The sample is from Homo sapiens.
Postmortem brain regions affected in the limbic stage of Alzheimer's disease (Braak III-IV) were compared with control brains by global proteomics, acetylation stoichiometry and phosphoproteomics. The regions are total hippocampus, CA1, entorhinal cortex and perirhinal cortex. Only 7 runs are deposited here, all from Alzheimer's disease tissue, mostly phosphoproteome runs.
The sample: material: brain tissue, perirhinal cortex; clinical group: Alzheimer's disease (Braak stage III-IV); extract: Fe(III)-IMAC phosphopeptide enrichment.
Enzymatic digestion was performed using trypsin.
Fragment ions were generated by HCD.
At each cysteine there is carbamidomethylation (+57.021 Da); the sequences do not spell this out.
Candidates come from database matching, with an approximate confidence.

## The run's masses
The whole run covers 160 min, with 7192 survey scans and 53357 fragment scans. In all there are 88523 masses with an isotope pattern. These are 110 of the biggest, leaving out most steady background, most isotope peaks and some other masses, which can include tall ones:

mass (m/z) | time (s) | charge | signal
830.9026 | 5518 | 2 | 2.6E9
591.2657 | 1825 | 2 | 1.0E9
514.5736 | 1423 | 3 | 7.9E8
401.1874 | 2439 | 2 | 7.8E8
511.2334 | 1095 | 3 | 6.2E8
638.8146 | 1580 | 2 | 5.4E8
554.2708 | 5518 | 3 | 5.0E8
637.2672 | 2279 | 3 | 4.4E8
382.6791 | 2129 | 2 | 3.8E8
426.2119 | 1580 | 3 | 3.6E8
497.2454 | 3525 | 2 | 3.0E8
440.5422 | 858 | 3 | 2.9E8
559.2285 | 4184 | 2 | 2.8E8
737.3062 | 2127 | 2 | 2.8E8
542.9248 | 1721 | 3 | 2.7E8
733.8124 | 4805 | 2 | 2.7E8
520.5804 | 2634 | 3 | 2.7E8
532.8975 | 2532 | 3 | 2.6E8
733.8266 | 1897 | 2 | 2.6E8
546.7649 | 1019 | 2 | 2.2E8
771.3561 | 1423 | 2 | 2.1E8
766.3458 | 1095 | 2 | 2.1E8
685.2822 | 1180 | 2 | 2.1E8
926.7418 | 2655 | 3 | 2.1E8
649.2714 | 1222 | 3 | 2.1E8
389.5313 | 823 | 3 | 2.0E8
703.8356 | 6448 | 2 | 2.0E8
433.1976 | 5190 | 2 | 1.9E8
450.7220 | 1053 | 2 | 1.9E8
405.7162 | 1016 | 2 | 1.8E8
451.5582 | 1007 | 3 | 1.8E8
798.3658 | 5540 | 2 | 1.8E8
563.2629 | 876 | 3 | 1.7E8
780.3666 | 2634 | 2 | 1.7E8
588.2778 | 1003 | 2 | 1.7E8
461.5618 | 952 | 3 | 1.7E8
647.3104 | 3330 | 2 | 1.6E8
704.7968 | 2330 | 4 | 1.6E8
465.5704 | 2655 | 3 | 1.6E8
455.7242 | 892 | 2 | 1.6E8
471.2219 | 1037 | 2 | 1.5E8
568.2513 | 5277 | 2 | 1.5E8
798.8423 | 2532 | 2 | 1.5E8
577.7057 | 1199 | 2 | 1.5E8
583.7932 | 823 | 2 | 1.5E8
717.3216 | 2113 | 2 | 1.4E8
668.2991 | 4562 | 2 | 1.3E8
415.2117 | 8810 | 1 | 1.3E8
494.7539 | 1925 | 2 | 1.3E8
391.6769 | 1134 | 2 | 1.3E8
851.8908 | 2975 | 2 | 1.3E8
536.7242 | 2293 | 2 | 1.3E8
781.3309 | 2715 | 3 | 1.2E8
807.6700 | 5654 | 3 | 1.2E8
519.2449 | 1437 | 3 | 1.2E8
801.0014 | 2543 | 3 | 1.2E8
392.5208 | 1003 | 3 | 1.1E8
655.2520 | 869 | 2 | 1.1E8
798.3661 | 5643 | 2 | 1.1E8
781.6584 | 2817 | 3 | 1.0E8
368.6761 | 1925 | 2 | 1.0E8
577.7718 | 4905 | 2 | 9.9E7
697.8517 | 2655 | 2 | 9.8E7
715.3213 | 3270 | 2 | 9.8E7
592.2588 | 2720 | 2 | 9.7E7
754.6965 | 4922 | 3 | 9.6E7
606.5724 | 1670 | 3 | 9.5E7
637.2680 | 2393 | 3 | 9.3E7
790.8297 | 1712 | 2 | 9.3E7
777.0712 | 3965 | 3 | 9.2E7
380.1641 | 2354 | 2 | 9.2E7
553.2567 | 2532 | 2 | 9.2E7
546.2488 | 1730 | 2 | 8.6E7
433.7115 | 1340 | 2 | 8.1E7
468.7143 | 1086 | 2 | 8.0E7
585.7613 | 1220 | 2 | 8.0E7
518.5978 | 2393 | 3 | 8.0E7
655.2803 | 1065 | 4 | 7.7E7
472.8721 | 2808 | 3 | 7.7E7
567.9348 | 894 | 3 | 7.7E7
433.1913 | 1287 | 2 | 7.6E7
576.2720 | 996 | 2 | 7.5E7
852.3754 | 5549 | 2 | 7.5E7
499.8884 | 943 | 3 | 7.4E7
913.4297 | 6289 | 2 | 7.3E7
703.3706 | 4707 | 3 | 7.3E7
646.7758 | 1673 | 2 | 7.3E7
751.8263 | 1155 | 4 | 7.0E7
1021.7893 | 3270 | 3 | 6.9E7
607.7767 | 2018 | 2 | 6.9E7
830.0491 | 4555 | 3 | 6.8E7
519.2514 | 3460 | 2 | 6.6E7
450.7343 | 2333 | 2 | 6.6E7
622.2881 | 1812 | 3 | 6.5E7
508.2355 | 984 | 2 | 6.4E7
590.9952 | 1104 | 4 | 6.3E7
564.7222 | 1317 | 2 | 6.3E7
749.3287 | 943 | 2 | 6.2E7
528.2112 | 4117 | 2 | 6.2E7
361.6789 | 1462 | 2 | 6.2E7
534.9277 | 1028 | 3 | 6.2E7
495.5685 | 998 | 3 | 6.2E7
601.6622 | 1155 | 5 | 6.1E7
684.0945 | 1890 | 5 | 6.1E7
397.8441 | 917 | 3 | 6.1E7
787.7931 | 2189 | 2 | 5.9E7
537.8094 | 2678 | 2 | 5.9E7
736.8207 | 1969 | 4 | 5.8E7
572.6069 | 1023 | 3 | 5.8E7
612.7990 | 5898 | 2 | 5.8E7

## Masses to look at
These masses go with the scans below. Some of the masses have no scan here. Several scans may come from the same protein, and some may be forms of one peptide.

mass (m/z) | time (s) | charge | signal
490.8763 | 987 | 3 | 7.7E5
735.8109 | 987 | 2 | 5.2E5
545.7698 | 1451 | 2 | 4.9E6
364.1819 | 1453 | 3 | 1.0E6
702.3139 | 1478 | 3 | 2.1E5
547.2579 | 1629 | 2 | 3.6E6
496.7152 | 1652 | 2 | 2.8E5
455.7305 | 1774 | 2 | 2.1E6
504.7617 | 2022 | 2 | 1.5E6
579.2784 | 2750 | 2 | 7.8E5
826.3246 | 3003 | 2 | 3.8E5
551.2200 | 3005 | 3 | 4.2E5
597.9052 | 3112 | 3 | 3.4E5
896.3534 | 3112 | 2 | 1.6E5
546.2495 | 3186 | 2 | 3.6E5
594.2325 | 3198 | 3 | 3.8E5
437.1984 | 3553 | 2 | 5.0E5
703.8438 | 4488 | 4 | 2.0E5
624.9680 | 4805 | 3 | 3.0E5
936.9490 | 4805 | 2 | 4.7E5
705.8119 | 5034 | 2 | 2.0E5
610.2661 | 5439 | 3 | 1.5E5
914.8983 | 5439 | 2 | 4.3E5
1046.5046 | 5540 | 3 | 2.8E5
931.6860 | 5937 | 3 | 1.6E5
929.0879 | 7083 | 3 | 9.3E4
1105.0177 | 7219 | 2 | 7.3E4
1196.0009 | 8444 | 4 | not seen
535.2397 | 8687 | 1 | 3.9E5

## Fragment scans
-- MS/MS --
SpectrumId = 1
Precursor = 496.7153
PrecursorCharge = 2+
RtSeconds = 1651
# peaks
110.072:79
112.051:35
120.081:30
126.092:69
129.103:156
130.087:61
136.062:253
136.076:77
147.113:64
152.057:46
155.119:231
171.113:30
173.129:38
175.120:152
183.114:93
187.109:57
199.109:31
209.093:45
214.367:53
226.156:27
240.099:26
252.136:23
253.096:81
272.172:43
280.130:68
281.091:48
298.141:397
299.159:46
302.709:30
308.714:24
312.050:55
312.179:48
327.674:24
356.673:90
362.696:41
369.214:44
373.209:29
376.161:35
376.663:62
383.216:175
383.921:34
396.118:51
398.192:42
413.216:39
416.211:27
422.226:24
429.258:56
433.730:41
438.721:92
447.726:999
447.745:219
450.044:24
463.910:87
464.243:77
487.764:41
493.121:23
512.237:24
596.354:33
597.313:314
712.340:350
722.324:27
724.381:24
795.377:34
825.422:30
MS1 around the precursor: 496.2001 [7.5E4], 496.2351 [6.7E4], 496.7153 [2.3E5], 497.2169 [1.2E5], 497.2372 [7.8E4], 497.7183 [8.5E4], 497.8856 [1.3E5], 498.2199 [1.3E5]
Interpretation: S(+79.97)LDVDAHR
Conf.: 0.99
From: Paraneoplastic antigen-like protein 8B (PNMA8B, Q9ULN7)
Peak identities: 110.072 immonium H, 175.120 y1, 183.114 b2-H3PO4, 253.096 a2, 281.091 b2, 298.141 b3-H3PO4, 299.159 y5++, 312.179 y2, 356.673 y6++, 383.216 y3, 396.118 b3, 413.216 y7++, 447.726 prec-H3PO4++, 512.237 b5-H3PO4, 597.313 y5, 712.340 y6, 825.422 y7

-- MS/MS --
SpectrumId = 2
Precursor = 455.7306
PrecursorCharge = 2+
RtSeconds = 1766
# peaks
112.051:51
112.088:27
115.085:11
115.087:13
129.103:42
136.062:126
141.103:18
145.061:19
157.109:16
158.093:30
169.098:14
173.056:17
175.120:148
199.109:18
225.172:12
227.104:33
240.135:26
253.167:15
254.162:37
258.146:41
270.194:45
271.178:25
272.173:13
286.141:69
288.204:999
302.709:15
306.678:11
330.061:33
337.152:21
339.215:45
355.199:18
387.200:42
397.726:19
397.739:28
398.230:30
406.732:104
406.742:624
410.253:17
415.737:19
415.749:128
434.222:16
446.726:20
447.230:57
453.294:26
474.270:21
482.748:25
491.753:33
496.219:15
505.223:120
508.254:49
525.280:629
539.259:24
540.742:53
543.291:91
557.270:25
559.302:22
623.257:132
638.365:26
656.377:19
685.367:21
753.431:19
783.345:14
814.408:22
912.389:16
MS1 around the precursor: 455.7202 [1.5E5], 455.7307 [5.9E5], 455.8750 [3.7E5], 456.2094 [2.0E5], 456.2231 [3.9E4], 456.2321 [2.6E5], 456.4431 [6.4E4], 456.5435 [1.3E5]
Interpretation: RLS(+79.97)ADIR
Conf.: 0.99
From: Microtubule-associated serine/threonine-protein kinase 3 (MAST3, O60307)
Peak identities: 112.088 immonium R-NH3, 157.109 y1-H2O, 158.093 y1-NH3, 175.120 y1, 253.167 b2-NH3, 270.194 b2, 271.178 y2-NH3, 288.204 y2, 339.215 b3-H3PO4, 406.742 prec-H3PO4++, 410.253 b4-H3PO4, 446.726 prec-H2O++, 474.270 y4, 525.280 b5-H3PO4, 543.291 y5-H3PO4, 623.257 b5, 638.365 b6-H3PO4, 656.377 y6-H3PO4

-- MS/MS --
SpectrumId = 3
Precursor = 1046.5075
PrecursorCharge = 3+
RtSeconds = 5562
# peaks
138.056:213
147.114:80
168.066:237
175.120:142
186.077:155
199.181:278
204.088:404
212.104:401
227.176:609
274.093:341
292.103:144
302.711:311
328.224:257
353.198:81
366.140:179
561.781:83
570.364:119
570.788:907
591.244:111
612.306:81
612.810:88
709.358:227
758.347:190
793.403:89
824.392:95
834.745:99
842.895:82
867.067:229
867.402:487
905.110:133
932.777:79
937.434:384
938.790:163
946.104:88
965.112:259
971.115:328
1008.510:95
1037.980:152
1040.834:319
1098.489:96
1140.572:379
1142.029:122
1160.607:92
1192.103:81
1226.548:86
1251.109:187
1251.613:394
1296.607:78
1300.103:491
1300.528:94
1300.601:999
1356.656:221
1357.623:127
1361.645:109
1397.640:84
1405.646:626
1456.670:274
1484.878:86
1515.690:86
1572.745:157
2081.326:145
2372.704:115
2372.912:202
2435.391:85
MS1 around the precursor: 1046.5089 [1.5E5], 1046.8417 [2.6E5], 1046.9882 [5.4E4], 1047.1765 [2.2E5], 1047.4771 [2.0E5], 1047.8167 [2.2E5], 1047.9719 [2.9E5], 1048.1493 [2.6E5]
Interpretation: LLTPNPGYGTQAGPSPAPPT(+79.97)PPEEEDLRR
Conf.: 0.90
From: Mucolipin-1 (MCOLN1, Q9GZU1)
Peak identities: 175.120 y1, 199.181 a2, 227.176 b2, 328.224 b3, 561.781 y9-H2O++, 570.788 y9++, 612.306 y10-H3PO4++, 612.810 y10-H3PO4++ 13C, 709.358 y12-H3PO4++, 758.347 y12++, 793.403 y14-H3PO4++, 937.434 y26+++, 971.115 y27+++, 1040.834 prec-NH3+++, 1140.572 y9, 1251.109 y24-H3PO4++, 1251.613 y24-H3PO4++ 13C, 1300.103 y24++, 1300.601 y24++ 13C, 1356.656 y26-H3PO4++, 1405.646 y26++, 1515.690 y12

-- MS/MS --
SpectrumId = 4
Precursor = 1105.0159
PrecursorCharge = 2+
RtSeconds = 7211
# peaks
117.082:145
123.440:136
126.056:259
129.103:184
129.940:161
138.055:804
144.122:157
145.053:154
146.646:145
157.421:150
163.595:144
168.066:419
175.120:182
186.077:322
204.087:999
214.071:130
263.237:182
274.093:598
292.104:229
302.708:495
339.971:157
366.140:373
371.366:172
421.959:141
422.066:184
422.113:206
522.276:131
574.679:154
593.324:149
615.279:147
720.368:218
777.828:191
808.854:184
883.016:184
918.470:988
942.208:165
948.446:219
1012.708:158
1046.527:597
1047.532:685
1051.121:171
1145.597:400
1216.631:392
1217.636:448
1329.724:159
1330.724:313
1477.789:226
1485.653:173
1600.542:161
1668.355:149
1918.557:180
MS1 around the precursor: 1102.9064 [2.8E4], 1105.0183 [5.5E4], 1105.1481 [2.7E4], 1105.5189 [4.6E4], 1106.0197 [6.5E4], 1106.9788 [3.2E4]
Interpretation: VYSSS(+79.97)EFLAVQPTPTFAER
Conf.: 0.35
Other contenders: VYSS(+79.97)SEFLAVQPTPTFAER (prob. 0.30); VYS(+79.97)SSEFLAVQPTPTFAER (prob. 0.20); VY(+79.97)SSSEFLAVQPTPTFAER (prob. 0.05)
The fragments leave the site open.
From: Microtubule-associated serine/threonine-protein kinase 3 (MAST3, O60307)
Peak identities, taking the likeliest candidate: 175.120 y1, 720.368 y6, 918.470 y8, 1046.527 y9, 1047.532 y9 13C, 1145.597 y10, 1216.631 y11, 1217.636 y11 13C, 1329.724 y12

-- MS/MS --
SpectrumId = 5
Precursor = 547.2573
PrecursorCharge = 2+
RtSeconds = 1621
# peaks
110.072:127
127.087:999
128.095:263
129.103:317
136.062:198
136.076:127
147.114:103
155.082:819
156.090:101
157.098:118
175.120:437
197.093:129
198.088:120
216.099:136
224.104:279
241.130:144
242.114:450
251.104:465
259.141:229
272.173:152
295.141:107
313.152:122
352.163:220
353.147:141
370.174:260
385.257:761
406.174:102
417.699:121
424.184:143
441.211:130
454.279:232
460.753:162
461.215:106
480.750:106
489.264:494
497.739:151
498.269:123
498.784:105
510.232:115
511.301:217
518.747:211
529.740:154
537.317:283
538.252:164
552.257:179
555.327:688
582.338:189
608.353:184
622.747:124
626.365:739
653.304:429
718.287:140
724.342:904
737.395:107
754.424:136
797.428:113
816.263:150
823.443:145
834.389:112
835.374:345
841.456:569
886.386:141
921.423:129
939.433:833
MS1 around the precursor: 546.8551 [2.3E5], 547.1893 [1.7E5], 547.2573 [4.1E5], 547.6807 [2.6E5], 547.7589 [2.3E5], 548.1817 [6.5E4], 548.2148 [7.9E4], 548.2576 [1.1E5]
Interpretation: GPSQATS(+79.97)PIR
Conf.: 0.99
From: [F-actin]-monooxygenase MICAL3 (MICAL3, Q7RTP6)
Peak identities: 127.087 a2, 155.082 b2, 175.120 y1, 198.088 internal SQ-H2O, 216.099 internal SQ, 224.104 b3-H2O, 242.114 b3, 295.141 internal PSQ-H2O, 313.152 internal PSQ, 352.163 b4-H2O, 353.147 b4-NH3, 370.174 b4, 385.257 y3, 417.699 y7-H2O++, 424.184 b5-NH3, 441.211 b5, 454.279 y4-H3PO4, 461.215 y8-H2O++, 498.269 prec-H3PO4++, 510.232 y9-NH3++, 518.747 y9++, 538.252 prec-H2O++, 552.257 y4, 555.327 y5-H3PO4, 626.365 y6-H3PO4, 653.304 y5, 724.342 y6, 754.424 y7-H3PO4, 834.389 y7-H2O, 835.374 y7-NH3, 841.456 y8-H3PO4, 921.423 y8-H2O, 939.433 y8

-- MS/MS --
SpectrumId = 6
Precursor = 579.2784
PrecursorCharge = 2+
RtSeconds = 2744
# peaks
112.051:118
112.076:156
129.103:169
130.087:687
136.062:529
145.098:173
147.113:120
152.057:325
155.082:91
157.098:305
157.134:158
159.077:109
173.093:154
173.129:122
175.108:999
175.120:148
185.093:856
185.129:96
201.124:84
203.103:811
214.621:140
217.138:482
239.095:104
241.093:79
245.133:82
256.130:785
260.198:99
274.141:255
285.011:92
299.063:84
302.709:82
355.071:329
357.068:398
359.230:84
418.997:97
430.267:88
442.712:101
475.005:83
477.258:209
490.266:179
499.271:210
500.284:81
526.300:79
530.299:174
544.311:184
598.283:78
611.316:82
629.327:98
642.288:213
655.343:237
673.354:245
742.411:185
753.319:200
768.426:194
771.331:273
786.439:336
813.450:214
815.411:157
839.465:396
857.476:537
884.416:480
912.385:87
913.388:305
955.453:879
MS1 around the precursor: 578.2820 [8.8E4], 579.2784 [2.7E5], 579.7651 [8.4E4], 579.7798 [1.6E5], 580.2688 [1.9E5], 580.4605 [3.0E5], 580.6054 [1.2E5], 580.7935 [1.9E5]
Interpretation: TTALENTS(+79.97)IK
Conf.: 0.65
Other contenders: TTALENT(+79.97)SIK (prob. 0.35)
The fragments leave the site open.
From: Microtubule-associated serine/threonine-protein kinase 3 (MAST3, O60307)
Peak identities, taking the likeliest candidate: 129.103 y1-H2O, 130.087 y1-NH3, 145.098 internal TA-CO, 147.113 y1, 155.082 internal TA-H2O, 157.134 internal AL-CO, 173.093 internal TA, 175.108 a2, 185.093 b2-H2O, 185.129 internal AL, 203.103 b2, 256.130 b3-H2O, 260.198 y2, 274.141 b3, 430.267 y4-H3PO4, 442.712 y7++, 544.311 y5-H3PO4, 642.288 y5, 673.354 y6-H3PO4, 753.319 y6-H2O, 771.331 y6, 786.439 y7-H3PO4, 857.476 y8-H3PO4, 884.416 y7, 955.453 y8

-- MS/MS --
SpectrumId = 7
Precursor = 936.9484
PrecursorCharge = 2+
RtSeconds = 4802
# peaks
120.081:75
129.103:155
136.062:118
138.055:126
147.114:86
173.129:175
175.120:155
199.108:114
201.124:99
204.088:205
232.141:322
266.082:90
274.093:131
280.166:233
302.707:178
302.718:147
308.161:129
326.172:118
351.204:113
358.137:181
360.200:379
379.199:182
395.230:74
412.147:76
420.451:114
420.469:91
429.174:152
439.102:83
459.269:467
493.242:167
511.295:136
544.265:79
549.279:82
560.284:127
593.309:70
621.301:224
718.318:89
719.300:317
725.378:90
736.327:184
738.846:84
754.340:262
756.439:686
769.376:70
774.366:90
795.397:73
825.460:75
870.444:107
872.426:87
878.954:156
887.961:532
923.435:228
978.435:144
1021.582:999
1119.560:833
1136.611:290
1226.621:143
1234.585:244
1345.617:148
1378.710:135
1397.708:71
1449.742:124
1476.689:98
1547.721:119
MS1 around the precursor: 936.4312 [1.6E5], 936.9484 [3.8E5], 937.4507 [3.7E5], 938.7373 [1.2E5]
Interpretation: EPVANQDPVS(+79.97)PSLVQGR
Conf.: 0.99
From: Muscarinic acetylcholine receptor M2 (CHRM2, P08172)
Peak identities: 173.129 internal SL-CO, 175.120 y1, 199.108 a2, 201.124 internal SL, 232.141 y2, 308.161 b3-H2O, 326.172 b3, 358.137 internal NQD, 360.200 y3, 379.199 b4-H2O, 429.174 internal ANQD, 459.269 y4, 493.242 b5-H2O, 511.295 y10-H3PO4++, 560.284 y10++, 621.301 b6-H2O, 725.378 y14-H3PO4++, 736.327 b7-H2O, 738.846 y13++, 754.340 b7, 756.439 y7, 774.366 y14++, 825.460 y8-H3PO4, 872.426 y16++, 887.961 prec-H3PO4++, 923.435 y8, 1021.582 y10-H3PO4, 1119.560 y10, 1136.611 y11-H3PO4, 1234.585 y11, 1345.617 y12-NH3, 1378.710 y13-H3PO4, 1449.742 y14-H3PO4, 1476.689 y13, 1547.721 y14

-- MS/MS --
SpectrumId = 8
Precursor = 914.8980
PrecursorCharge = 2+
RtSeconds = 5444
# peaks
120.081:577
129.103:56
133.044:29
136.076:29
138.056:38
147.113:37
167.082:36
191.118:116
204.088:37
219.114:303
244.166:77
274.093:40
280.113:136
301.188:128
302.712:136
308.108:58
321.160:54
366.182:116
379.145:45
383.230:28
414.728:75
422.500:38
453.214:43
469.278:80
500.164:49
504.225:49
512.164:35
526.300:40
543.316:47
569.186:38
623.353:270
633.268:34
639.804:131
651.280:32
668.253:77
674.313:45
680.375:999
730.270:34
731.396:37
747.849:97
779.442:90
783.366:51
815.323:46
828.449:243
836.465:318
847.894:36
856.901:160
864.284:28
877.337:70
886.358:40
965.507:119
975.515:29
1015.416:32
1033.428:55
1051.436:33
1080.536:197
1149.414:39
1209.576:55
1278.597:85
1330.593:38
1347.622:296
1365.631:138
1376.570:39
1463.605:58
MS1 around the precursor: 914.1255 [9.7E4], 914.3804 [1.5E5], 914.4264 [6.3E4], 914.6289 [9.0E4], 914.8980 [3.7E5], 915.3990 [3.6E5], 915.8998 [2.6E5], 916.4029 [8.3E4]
Interpretation: FAFSS(+79.97)EDEGVGPGPAGPK
Conf.: 0.99
From: Microtubule-associated serine/threonine-protein kinase 3 (MAST3, O60307)
Peak identities: 120.081 immonium F, 129.103 y1-H2O, 147.113 y1, 191.118 a2, 219.114 b2, 244.166 y2, 301.188 y3, 366.182 b3, 453.214 b4, 469.278 y5, 526.300 y6, 623.353 y7, 639.804 y14-H3PO4++, 651.280 b6-H3PO4, 680.375 y8, 779.442 y9, 836.465 y10, 864.284 b7, 965.507 y11, 1051.436 b10-H3PO4, 1080.536 y12, 1149.414 b10, 1209.576 y13, 1278.597 y14-H3PO4, 1365.631 y15-H3PO4, 1376.570 y14, 1463.605 y15

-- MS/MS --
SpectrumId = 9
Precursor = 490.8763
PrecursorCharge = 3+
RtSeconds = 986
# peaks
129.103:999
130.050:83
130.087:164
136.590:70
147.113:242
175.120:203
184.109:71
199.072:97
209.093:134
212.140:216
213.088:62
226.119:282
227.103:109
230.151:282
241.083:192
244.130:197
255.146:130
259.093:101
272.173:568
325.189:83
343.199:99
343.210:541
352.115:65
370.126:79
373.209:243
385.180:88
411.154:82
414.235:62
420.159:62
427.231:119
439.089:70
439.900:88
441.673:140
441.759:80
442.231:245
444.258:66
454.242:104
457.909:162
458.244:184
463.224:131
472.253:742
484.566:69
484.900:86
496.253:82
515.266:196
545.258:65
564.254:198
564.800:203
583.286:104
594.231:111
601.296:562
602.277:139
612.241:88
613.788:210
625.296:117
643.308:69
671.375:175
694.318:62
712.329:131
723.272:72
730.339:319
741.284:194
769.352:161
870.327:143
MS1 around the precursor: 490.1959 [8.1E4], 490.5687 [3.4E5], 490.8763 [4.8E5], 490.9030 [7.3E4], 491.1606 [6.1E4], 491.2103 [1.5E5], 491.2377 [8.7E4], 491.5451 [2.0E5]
Interpretation: KTS(+79.97)QSEEEEAPR
Conf.: 0.90
From: [F-actin]-monooxygenase MICAL3 (MICAL3, Q7RTP6)
Peak identities: 136.590 y2++, 175.120 y1, 212.140 b2-H2O, 230.151 b2, 241.083 internal EE-H2O, 255.146 y2-NH3, 259.093 internal EE, 272.173 y2, 343.210 y3, 427.231 b4-H3PO4, 454.242 y4-H2O, 472.253 y4, 583.286 y5-H2O, 594.231 b5-H2O, 601.296 y5, 612.241 b5, 643.308 b6-H3PO4, 712.329 y6-H2O, 723.272 b6-H2O, 730.339 y6, 741.284 b6, 870.327 b7

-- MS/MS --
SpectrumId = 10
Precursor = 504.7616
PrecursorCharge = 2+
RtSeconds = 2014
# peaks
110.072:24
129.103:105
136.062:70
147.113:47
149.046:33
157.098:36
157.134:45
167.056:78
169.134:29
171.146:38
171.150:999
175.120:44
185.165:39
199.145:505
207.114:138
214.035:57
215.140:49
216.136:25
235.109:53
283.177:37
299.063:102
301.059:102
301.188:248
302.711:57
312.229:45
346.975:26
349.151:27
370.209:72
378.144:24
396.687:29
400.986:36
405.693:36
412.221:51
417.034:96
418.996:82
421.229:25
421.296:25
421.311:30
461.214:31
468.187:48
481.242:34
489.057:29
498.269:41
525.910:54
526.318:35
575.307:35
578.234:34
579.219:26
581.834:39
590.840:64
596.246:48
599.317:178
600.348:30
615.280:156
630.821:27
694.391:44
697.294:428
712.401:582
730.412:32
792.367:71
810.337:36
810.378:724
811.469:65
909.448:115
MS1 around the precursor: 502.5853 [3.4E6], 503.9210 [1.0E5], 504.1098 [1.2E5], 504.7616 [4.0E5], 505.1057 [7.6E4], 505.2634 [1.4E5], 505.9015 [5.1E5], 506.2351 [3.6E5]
Interpretation: VVITQS(+79.97)PGK
Conf.: 0.99
From: Transmembrane protein 185A (TMEM185A, Q8NFB2) (or a close relative)
Peak identities: 129.103 y1-H2O, 147.113 y1, 171.150 a2, 199.145 b2, 215.140 internal IT, 283.177 y3-H2O, 301.188 y3, 312.229 b3, 349.151 y6++, 370.209 y4-H3PO4, 396.687 y7-H2O++, 405.693 y7++, 468.187 y4, 498.269 y5-H3PO4, 578.234 y5-H2O, 579.219 y5-NH3, 596.246 y5, 599.317 y6-H3PO4, 697.294 y6, 712.401 y7-H3PO4, 792.367 y7-H2O, 810.378 y7, 811.469 y8-H3PO4, 909.448 y8

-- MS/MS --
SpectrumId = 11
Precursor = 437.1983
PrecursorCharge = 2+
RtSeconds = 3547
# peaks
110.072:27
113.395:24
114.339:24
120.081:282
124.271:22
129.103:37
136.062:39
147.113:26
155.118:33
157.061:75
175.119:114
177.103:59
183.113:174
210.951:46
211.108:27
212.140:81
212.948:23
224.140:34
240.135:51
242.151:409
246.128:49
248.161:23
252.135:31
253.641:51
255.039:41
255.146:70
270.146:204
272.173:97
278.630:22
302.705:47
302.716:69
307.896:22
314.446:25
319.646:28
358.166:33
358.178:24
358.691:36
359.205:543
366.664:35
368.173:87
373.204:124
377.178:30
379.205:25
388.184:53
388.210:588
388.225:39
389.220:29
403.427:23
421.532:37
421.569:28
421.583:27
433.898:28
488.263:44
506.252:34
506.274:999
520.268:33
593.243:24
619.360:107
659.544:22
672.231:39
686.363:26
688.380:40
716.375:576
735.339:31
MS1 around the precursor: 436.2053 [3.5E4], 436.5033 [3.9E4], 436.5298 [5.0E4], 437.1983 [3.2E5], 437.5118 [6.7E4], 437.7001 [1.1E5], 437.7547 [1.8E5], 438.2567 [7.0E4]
Interpretation: SS(+79.97)LFSPR
Conf.: 0.85
Other contenders: S(+79.97)SLFSPR (prob. 0.10)
The fragments leave the site open.
From: [F-actin]-monooxygenase MICAL3 (MICAL3, Q7RTP6)
Peak identities, taking the likeliest candidate: 120.081 immonium F, 157.061 b2-H3PO4, 175.119 y1, 253.641 y4++, 255.039 b2, 255.146 y2-NH3, 270.146 b3-H3PO4, 272.173 y2, 359.205 y3, 388.210 prec-H3PO4++, 488.263 y4-H2O, 506.274 y4, 619.360 y5, 688.380 y6-H3PO4

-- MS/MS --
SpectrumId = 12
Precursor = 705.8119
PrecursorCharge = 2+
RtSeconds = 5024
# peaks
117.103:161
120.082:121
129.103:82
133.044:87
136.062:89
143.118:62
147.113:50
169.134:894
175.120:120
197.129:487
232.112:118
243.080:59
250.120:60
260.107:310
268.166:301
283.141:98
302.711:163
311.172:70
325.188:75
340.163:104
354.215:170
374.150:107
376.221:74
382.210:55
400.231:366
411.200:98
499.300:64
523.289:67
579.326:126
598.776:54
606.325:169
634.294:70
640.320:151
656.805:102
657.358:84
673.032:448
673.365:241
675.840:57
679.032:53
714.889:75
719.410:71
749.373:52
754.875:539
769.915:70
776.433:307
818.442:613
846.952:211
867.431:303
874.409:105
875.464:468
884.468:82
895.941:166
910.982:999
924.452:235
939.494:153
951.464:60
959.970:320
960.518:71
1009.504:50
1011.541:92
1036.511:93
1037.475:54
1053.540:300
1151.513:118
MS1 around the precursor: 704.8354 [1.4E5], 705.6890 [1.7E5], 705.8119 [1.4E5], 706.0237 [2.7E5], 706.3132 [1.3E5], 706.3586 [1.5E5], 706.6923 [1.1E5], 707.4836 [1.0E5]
Interpretation: VCNYGLT(+79.97)FTQK
Conf.: 0.98
From: Non-selective voltage-gated ion channel VDAC3 (VDAC3, Q9Y277)
Peak identities: 120.082 immonium F, 129.103 y1-H2O, 133.044 immonium C(cam), 147.113 y1, 232.112 a2, 260.107 b2, 374.150 b3, 376.221 y3, 523.289 y4, 606.325 y5-H3PO4, 719.410 y6-H3PO4, 776.433 y7-H3PO4, 874.409 y7, 939.494 y8-H3PO4, 1037.475 y8, 1053.540 y9-H3PO4, 1151.513 y9

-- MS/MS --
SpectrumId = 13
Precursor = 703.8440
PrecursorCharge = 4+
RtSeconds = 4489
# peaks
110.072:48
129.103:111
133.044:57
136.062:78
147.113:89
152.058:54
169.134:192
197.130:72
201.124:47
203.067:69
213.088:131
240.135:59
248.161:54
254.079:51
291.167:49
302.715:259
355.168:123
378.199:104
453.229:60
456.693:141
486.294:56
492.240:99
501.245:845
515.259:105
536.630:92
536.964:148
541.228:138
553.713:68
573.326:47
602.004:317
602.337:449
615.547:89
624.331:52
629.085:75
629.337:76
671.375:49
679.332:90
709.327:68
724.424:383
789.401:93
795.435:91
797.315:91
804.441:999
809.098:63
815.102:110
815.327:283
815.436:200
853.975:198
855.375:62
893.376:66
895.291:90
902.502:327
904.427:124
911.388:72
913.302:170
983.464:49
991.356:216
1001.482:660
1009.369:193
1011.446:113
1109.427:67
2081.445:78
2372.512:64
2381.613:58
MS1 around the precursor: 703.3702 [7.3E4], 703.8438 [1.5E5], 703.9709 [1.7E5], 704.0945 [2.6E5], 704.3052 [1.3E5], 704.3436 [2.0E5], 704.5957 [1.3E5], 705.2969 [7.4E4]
Interpretation: DSS(+79.97)PSRDPSPVCGSLRPPIVIHSSGK
Conf.: 0.65
Other contenders: DSSPS(+79.97)RDPSPVCGSLRPPIVIHSSGK (prob. 0.20)
The fragments leave the site open.
From: Microtubule-associated serine/threonine-protein kinase 3 (MAST3, O60307)
Peak identities, taking the likeliest candidate: 110.072 immonium H, 129.103 y1-H2O, 133.044 immonium C(cam), 147.113 y1, 203.067 b2, 291.167 y3, 378.199 y4, 515.259 y5, 536.630 y15+++, 536.964 y15+++ 13C, 553.713 b10++, 602.004 y17+++, 602.337 y17+++ 13C, 724.424 y14++, 795.435 y15-H2O++, 804.441 y15++, 815.102 y23+++, 815.436 y23+++ 13C, 853.975 y16++, 902.502 y17++, 911.388 b9-H3PO4, 991.356 b9-H2O, 1009.369 b9

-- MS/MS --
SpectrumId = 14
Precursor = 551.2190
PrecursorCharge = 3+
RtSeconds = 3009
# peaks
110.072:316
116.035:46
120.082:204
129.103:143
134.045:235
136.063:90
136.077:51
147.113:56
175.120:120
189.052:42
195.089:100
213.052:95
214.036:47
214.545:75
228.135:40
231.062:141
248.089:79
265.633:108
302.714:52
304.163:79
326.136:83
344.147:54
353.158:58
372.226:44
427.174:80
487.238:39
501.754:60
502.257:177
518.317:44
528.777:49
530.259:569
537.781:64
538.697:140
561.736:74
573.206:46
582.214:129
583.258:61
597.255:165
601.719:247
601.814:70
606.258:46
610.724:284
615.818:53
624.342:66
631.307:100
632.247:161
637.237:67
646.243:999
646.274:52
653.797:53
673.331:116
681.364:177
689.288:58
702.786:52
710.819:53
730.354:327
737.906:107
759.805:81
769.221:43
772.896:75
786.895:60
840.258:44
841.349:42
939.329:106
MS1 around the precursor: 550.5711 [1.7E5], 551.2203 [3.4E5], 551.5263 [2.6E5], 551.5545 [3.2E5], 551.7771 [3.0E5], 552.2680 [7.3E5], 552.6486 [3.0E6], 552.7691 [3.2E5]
Interpretation: HGS(+79.97)YEDAVHSGALND
Conf.: 0.99
From: T-complex protein 1 subunit alpha (TCP1, P17987)
Peak identities: 110.072 immonium H, 116.035 y1-H2O, 134.045 y1, 136.077 immonium Y, 195.089 b2, 228.135 internal LN, 231.062 y2-NH3, 248.089 y2, 344.147 y3-NH3, 353.158 internal HSGA, 427.174 b4-H3PO4, 538.697 b9++, 561.736 b11-H3PO4++, 573.206 b10-H2O++, 582.214 b10++, 597.255 b12-H3PO4++, 601.719 b11-H2O++, 610.724 b11++, 637.237 b12-H2O++, 646.243 b12++, 653.797 b13-H3PO4++, 702.786 b13++, 710.819 b14-H3PO4++, 759.805 b14++, 769.221 b6, 840.258 b7, 841.349 b8-H3PO4, 939.329 b8

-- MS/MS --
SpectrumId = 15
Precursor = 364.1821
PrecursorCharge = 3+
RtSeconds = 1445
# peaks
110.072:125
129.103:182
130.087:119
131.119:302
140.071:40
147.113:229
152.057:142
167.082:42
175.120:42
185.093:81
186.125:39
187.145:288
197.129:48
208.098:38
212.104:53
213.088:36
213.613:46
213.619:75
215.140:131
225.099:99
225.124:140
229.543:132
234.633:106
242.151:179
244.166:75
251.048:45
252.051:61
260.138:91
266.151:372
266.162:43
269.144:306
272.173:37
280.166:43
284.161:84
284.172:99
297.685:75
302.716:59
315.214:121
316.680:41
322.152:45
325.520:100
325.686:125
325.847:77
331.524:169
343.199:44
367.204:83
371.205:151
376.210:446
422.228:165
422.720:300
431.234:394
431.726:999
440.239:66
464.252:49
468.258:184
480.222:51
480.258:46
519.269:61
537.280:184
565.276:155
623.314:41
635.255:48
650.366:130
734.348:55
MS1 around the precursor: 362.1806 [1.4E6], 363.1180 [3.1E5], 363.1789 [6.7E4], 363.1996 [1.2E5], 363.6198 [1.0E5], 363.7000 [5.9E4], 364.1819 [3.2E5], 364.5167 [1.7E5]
Interpretation: LQTLS(+79.97)PSHK
Conf.: 0.99
From: Zinc finger C2HC domain-containing protein 1A (ZC2HC1A, Q96GY0)
Peak identities: 110.072 immonium H, 129.103 y1-H2O, 130.087 y1-NH3, 147.113 y1, 225.124 b2-NH3, 234.633 y4++, 242.151 b2, 266.162 y2-H2O, 269.144 y5-H3PO4++, 284.172 y2, 322.152 internal PSH, 325.686 y6-H3PO4++, 331.524 prec-H3PO4+++, 343.199 b3, 371.205 y3, 376.210 y7-H3PO4++, 440.239 y8-H3PO4++, 468.258 y4, 480.222 y8-H2O++, 537.280 y5-H3PO4, 635.255 y5, 650.366 y6-H3PO4

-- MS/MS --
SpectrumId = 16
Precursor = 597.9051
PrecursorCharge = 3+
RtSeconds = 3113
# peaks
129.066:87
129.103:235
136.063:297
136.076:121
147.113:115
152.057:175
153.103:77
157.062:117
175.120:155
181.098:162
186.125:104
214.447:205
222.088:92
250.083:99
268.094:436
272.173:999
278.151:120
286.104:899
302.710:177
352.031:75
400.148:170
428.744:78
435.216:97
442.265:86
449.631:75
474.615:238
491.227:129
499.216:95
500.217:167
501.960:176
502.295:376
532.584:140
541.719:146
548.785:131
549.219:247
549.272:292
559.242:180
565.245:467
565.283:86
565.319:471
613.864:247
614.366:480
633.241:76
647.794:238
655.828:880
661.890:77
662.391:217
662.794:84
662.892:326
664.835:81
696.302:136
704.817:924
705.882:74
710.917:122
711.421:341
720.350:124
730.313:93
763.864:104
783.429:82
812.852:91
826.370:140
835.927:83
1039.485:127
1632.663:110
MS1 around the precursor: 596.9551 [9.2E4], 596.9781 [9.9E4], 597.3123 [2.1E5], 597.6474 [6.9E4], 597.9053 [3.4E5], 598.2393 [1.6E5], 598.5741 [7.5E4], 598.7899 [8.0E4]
Interpretation: S(+79.97)SENVLDEEGGRS(+79.97)PR
Conf.: 0.95
From: Microtubule-associated serine/threonine-protein kinase 3 (MAST3, O60307)
Peak identities: 157.062 b2-H3PO4, 175.120 y1, 272.173 y2, 286.104 b3-H3PO4, 400.148 b4-H3PO4, 435.216 y8-H3PO4++, 499.216 b5-H3PO4, 541.719 y9++, 549.272 y10-H3PO4++, 565.245 prec-H3PO4+++, 647.794 y11++, 655.828 y12-H3PO4++, 696.302 y12-NH3++, 704.817 y12++, 720.350 y13-H3PO4++, 763.864 y14-H3PO4++, 812.852 y14++

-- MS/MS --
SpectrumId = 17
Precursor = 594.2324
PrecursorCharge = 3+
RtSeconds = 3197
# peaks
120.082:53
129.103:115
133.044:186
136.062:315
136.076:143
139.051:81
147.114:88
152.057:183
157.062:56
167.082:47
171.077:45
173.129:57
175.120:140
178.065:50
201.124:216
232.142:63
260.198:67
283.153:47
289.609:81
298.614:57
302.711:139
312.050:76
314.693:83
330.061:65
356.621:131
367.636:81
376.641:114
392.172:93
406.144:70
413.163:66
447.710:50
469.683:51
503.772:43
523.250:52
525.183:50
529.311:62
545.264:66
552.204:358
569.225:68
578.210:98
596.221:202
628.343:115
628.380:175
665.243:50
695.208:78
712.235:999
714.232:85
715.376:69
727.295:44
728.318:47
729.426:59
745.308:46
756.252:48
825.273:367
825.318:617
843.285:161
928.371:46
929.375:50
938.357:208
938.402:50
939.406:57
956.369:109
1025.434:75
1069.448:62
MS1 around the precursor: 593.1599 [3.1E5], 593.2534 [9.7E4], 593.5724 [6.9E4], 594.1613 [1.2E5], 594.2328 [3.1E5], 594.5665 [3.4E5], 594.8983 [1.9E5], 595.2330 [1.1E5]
Interpretation: RGS(+79.97)GSACSLLCCCGR
Conf.: 0.90
Other contenders: RGSGS(+79.97)ACSLLCCCGR (prob. 0.10)
The fragments leave the site open.
From: Mucolipin-1 (MCOLN1, Q9GZU1)
Peak identities, taking the likeliest candidate: 133.044 immonium C(cam), 173.129 internal SL-CO, 175.120 y1, 201.124 internal SL, 232.142 y2, 283.153 b3-H3PO4, 289.609 b6-H2O++, 298.614 b6++, 356.621 y5++, 392.172 y3, 406.144 internal SACS, 413.163 y6++, 469.683 b9-H2O++, 525.183 b5, 552.204 y4, 578.210 b6-H2O, 596.221 b6, 695.208 y5-NH3, 712.235 y5, 745.308 b8-H3PO4, 756.252 b7, 825.273 b8-H2O, 825.318 y6, 843.285 b8, 928.371 a9, 929.375 a9 13C, 938.357 b9-H2O, 938.402 y7, 939.406 y7 13C, 956.369 b9, 1025.434 y8, 1069.448 b10

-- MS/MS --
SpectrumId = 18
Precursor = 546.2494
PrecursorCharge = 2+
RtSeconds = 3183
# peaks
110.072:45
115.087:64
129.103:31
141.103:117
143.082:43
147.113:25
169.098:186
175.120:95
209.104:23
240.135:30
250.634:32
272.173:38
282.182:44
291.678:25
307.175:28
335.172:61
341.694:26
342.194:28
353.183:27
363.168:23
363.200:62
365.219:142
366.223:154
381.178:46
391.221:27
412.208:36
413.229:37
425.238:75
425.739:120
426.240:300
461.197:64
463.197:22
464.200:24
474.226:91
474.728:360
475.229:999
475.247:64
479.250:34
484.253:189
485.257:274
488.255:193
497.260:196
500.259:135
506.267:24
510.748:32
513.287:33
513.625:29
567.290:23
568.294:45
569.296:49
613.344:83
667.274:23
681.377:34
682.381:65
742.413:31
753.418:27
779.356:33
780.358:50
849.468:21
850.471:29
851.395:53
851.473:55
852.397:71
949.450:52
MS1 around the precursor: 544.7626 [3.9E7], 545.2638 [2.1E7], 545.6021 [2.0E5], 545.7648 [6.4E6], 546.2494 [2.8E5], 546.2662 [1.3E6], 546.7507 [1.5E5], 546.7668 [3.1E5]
Interpretation: (-17.03)-QTS(+79.97)VLHTSR
Conf.: 0.80
Other contenders: (-17.03)-QT(+79.97)SVLHTSR (prob. 0.05)
The fragments leave the site open.
From: Microtubule-associated serine/threonine-protein kinase 3 (MAST3, O60307)
Peak identities, taking the likeliest candidate: 110.072 immonium H, 175.120 y1, 250.634 y4++, 307.175 y5++, 363.200 y3, 381.178 b4-H3PO4, 391.221 y7-H3PO4++, 497.260 prec-H3PO4++, 500.259 y4, 613.344 y5

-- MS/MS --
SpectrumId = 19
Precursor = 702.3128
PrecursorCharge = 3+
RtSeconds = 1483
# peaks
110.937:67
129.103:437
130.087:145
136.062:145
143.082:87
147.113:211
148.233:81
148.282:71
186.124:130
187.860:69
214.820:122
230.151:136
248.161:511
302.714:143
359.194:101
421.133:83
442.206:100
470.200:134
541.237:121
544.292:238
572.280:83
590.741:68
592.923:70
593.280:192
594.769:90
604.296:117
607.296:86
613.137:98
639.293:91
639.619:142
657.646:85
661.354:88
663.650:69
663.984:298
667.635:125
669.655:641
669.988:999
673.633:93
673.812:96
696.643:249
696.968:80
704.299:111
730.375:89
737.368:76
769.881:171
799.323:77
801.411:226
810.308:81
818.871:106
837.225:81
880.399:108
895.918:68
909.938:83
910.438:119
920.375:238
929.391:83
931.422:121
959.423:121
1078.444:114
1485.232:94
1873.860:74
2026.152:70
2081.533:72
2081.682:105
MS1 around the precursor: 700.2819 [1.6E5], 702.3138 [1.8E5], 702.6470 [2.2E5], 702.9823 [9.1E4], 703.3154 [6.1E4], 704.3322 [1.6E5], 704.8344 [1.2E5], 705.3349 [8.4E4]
Interpretation: STSGHAYTDTGKAS(+79.97)GNLETK
Conf.: 0.99
From: Non-selective voltage-gated ion channel VDAC3 (VDAC3, Q9Y277)
Peak identities: 129.103 y1-H2O, 130.087 y1-NH3, 147.113 y1, 186.124 internal GK, 230.151 y2-H2O, 248.161 y2, 359.194 y3-H2O, 442.206 a5, 470.200 b5, 541.237 b6, 544.292 y11-H3PO4++, 593.280 y11++, 594.769 b12-H2O++, 639.293 b13++, 639.619 y18+++, 661.354 y6, 669.655 prec-H3PO4+++, 669.988 prec-H3PO4+++ 13C, 696.643 prec-NH3+++, 704.299 b7, 730.375 y7-H3PO4, 799.323 b16-H2O++, 801.411 y8-H3PO4, 880.399 b18-H3PO4++, 909.938 y18-H3PO4++, 910.438 y18-H3PO4++ 13C, 920.375 b9, 929.391 b18++, 1078.444 b11

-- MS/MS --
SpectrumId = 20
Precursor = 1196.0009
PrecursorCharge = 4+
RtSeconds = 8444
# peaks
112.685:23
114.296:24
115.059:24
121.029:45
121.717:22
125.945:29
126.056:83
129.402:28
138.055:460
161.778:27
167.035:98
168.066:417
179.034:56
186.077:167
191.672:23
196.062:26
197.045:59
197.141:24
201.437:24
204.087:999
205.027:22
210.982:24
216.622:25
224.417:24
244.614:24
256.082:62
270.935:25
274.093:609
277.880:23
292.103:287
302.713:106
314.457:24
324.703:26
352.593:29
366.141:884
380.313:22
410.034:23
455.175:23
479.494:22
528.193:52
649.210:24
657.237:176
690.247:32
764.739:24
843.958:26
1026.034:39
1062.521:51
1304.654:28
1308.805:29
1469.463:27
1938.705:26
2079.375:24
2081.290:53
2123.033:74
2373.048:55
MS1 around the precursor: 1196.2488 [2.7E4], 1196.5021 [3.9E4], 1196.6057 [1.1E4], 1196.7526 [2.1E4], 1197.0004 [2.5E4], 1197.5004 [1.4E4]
Interpretation: not identified

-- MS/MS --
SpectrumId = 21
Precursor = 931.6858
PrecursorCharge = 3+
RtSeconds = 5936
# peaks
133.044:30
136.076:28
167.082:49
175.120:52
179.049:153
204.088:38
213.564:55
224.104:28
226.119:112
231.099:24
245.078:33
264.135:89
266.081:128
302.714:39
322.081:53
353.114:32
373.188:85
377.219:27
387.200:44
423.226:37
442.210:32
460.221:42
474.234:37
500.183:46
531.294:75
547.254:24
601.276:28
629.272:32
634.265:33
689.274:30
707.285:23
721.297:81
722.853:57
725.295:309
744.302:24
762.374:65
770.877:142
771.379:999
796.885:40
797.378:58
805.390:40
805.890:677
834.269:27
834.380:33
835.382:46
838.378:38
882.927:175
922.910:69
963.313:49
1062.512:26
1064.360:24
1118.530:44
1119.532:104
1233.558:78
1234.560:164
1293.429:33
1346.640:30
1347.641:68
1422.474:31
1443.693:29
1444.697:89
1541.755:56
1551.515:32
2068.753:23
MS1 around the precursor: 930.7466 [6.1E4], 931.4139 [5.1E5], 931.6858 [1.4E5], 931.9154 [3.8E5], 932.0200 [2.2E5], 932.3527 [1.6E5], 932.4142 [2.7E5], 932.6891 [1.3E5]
Interpretation: HLGS(+79.97)EDDETNDEESSTEIPQFSSC
Conf.: 0.99
From: Microtubule-associated serine/threonine-protein kinase 3 (MAST3, O60307)
Peak identities: 133.044 immonium C(cam), 179.049 y1, 266.081 y2, 353.114 y3, 500.183 y4, 707.285 y6-H2O, 725.295 y6, 834.269 b7, 838.378 y7, 963.313 b8, 1064.360 b9, 1293.429 b11, 1422.474 b12, 1551.515 b13, 2068.753 b18

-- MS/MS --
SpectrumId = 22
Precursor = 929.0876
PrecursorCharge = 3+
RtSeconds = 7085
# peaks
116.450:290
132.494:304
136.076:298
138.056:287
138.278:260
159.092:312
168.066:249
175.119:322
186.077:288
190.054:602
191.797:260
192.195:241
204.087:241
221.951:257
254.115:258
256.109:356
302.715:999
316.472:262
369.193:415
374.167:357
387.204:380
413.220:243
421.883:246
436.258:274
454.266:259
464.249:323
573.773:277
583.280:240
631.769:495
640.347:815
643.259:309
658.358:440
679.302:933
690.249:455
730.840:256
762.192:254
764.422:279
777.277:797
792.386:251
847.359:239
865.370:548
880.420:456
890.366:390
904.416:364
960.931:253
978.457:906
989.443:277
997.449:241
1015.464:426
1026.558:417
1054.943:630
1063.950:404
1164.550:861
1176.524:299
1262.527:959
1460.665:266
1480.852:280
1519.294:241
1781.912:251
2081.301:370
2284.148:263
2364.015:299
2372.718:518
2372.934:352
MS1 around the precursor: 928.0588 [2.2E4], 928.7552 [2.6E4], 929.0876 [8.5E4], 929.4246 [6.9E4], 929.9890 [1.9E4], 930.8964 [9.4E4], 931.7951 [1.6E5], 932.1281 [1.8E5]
Interpretation: WSLASLPSSGYGTNTPSSTLSSSS(+79.97)SSR picked at isotope +1
Conf.: 0.25
Other contenders: WSLASLPSSGYGTNTPSSTLSSSSS(+79.97)SR picked at isotope +1 (prob. 0.20); WSLASLPSSGYGTNTPSSTLSSSSSS(+79.97)R picked at isotope +1 (prob. 0.20); WSLASLPSSGYGTNTPSSTLSSS(+79.97)SSSR picked at isotope +1 (prob. 0.15)
The fragments leave the site open.
From: Microtubule-associated serine/threonine-protein kinase 3 (MAST3, O60307)
Peak identities, taking the likeliest candidate: 136.076 immonium Y, 159.092 immonium W, 175.119 y1, 256.109 b2-H2O, 369.193 b3-H2O, 374.167 internal GTNT, 387.204 b3, 631.769 y12++, 640.347 b6-H2O, 658.358 b6, 679.302 y7-H3PO4, 690.249 y6, 777.277 y7, 792.386 y8-H3PO4, 890.366 y8, 1054.943 y21-H2O++, 1063.950 y21++, 1164.550 y12-H3PO4, 1262.527 y12

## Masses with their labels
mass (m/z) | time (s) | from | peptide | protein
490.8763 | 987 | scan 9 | KTS(+79.97)QSEEEEAPR | MICAL3
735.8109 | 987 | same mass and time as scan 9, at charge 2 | KTS(+79.97)QSEEEEAPR | MICAL3
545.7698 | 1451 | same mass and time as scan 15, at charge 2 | LQTLS(+79.97)PSHK | ZC2HC1A
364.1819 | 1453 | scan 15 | LQTLS(+79.97)PSHK | ZC2HC1A
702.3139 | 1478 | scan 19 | STSGHAYTDTGKAS(+79.97)GNLETK | VDAC3
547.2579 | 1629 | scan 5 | GPSQATS(+79.97)PIR | MICAL3
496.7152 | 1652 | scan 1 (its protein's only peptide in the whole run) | S(+79.97)LDVDAHR | PNMA8B (rests on one peptide)
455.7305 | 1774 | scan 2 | RLS(+79.97)ADIR | MAST3
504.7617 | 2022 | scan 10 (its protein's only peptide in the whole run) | VVITQS(+79.97)PGK | TMEM185A (or a close relative) (rests on one peptide)
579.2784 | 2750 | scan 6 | TTALENTS(+79.97)IK (site uncertain) | MAST3
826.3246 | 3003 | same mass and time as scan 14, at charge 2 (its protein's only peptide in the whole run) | HGS(+79.97)YEDAVHSGALND | TCP1 (rests on one peptide)
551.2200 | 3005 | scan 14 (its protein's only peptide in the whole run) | HGS(+79.97)YEDAVHSGALND | TCP1 (rests on one peptide)
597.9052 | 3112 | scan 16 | S(+79.97)SENVLDEEGGRS(+79.97)PR | MAST3
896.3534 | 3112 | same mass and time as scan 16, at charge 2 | S(+79.97)SENVLDEEGGRS(+79.97)PR | MAST3
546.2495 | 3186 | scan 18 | (-17.03)-QTS(+79.97)VLHTSR (site uncertain) | MAST3
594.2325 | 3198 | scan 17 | RGS(+79.97)GSACSLLCCCGR (site uncertain) | MCOLN1
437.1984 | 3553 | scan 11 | SS(+79.97)LFSPR (site uncertain) | MICAL3
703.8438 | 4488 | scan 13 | DSS(+79.97)PSRDPSPVCGSLRPPIVIHSSGK (site uncertain) | MAST3
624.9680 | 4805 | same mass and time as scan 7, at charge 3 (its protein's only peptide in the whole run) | EPVANQDPVS(+79.97)PSLVQGR | CHRM2 (rests on one peptide)
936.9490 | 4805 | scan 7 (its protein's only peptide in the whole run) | EPVANQDPVS(+79.97)PSLVQGR | CHRM2 (rests on one peptide)
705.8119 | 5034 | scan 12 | VCNYGLT(+79.97)FTQK | VDAC3
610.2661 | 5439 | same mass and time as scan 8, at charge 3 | FAFSS(+79.97)EDEGVGPGPAGPK | MAST3
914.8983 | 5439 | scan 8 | FAFSS(+79.97)EDEGVGPGPAGPK | MAST3
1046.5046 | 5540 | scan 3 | LLTPNPGYGTQAGPSPAPPT(+79.97)PPEEEDLRR | MCOLN1
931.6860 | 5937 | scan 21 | HLGS(+79.97)EDDETNDEESSTEIPQFSSC | MAST3
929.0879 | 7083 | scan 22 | WSLASLPSSGYGTNTPSSTLSSSS(+79.97)SSR picked at isotope +1 (site uncertain) | MAST3
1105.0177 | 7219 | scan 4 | VYSSS(+79.97)EFLAVQPTPTFAER (site uncertain) | MAST3
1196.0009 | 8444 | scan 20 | no label | -
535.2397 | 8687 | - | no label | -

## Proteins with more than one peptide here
- Scans 2, 4, 6, 8, 13, 16, 18, 21 and 22: 9 peptides of Microtubule-associated serine/threonine-protein kinase 3 (MAST3, O60307). These scans cover residues 84-110, 134-148, 677-700, 707-725, 745-751, 789-806, 933-958, 1034-1043 and 1082-1090 of its 1309 residues.
- Scans 3 and 17: 2 peptides of Mucolipin-1 (MCOLN1, Q9GZU1). These scans cover residues 15-43 and 555-569 of its 580 residues.
- Scans 5, 9 and 11: 3 peptides of [F-actin]-monooxygenase MICAL3 (MICAL3, Q7RTP6). These scans cover residues 683-694, 1150-1159 and 1700-1706 of its 2002 residues.
- Scans 12 and 19: 2 peptides of Non-selective voltage-gated ion channel VDAC3 (VDAC3, Q9Y277). These scans cover residues 42-61 and 64-74 of its 283 residues.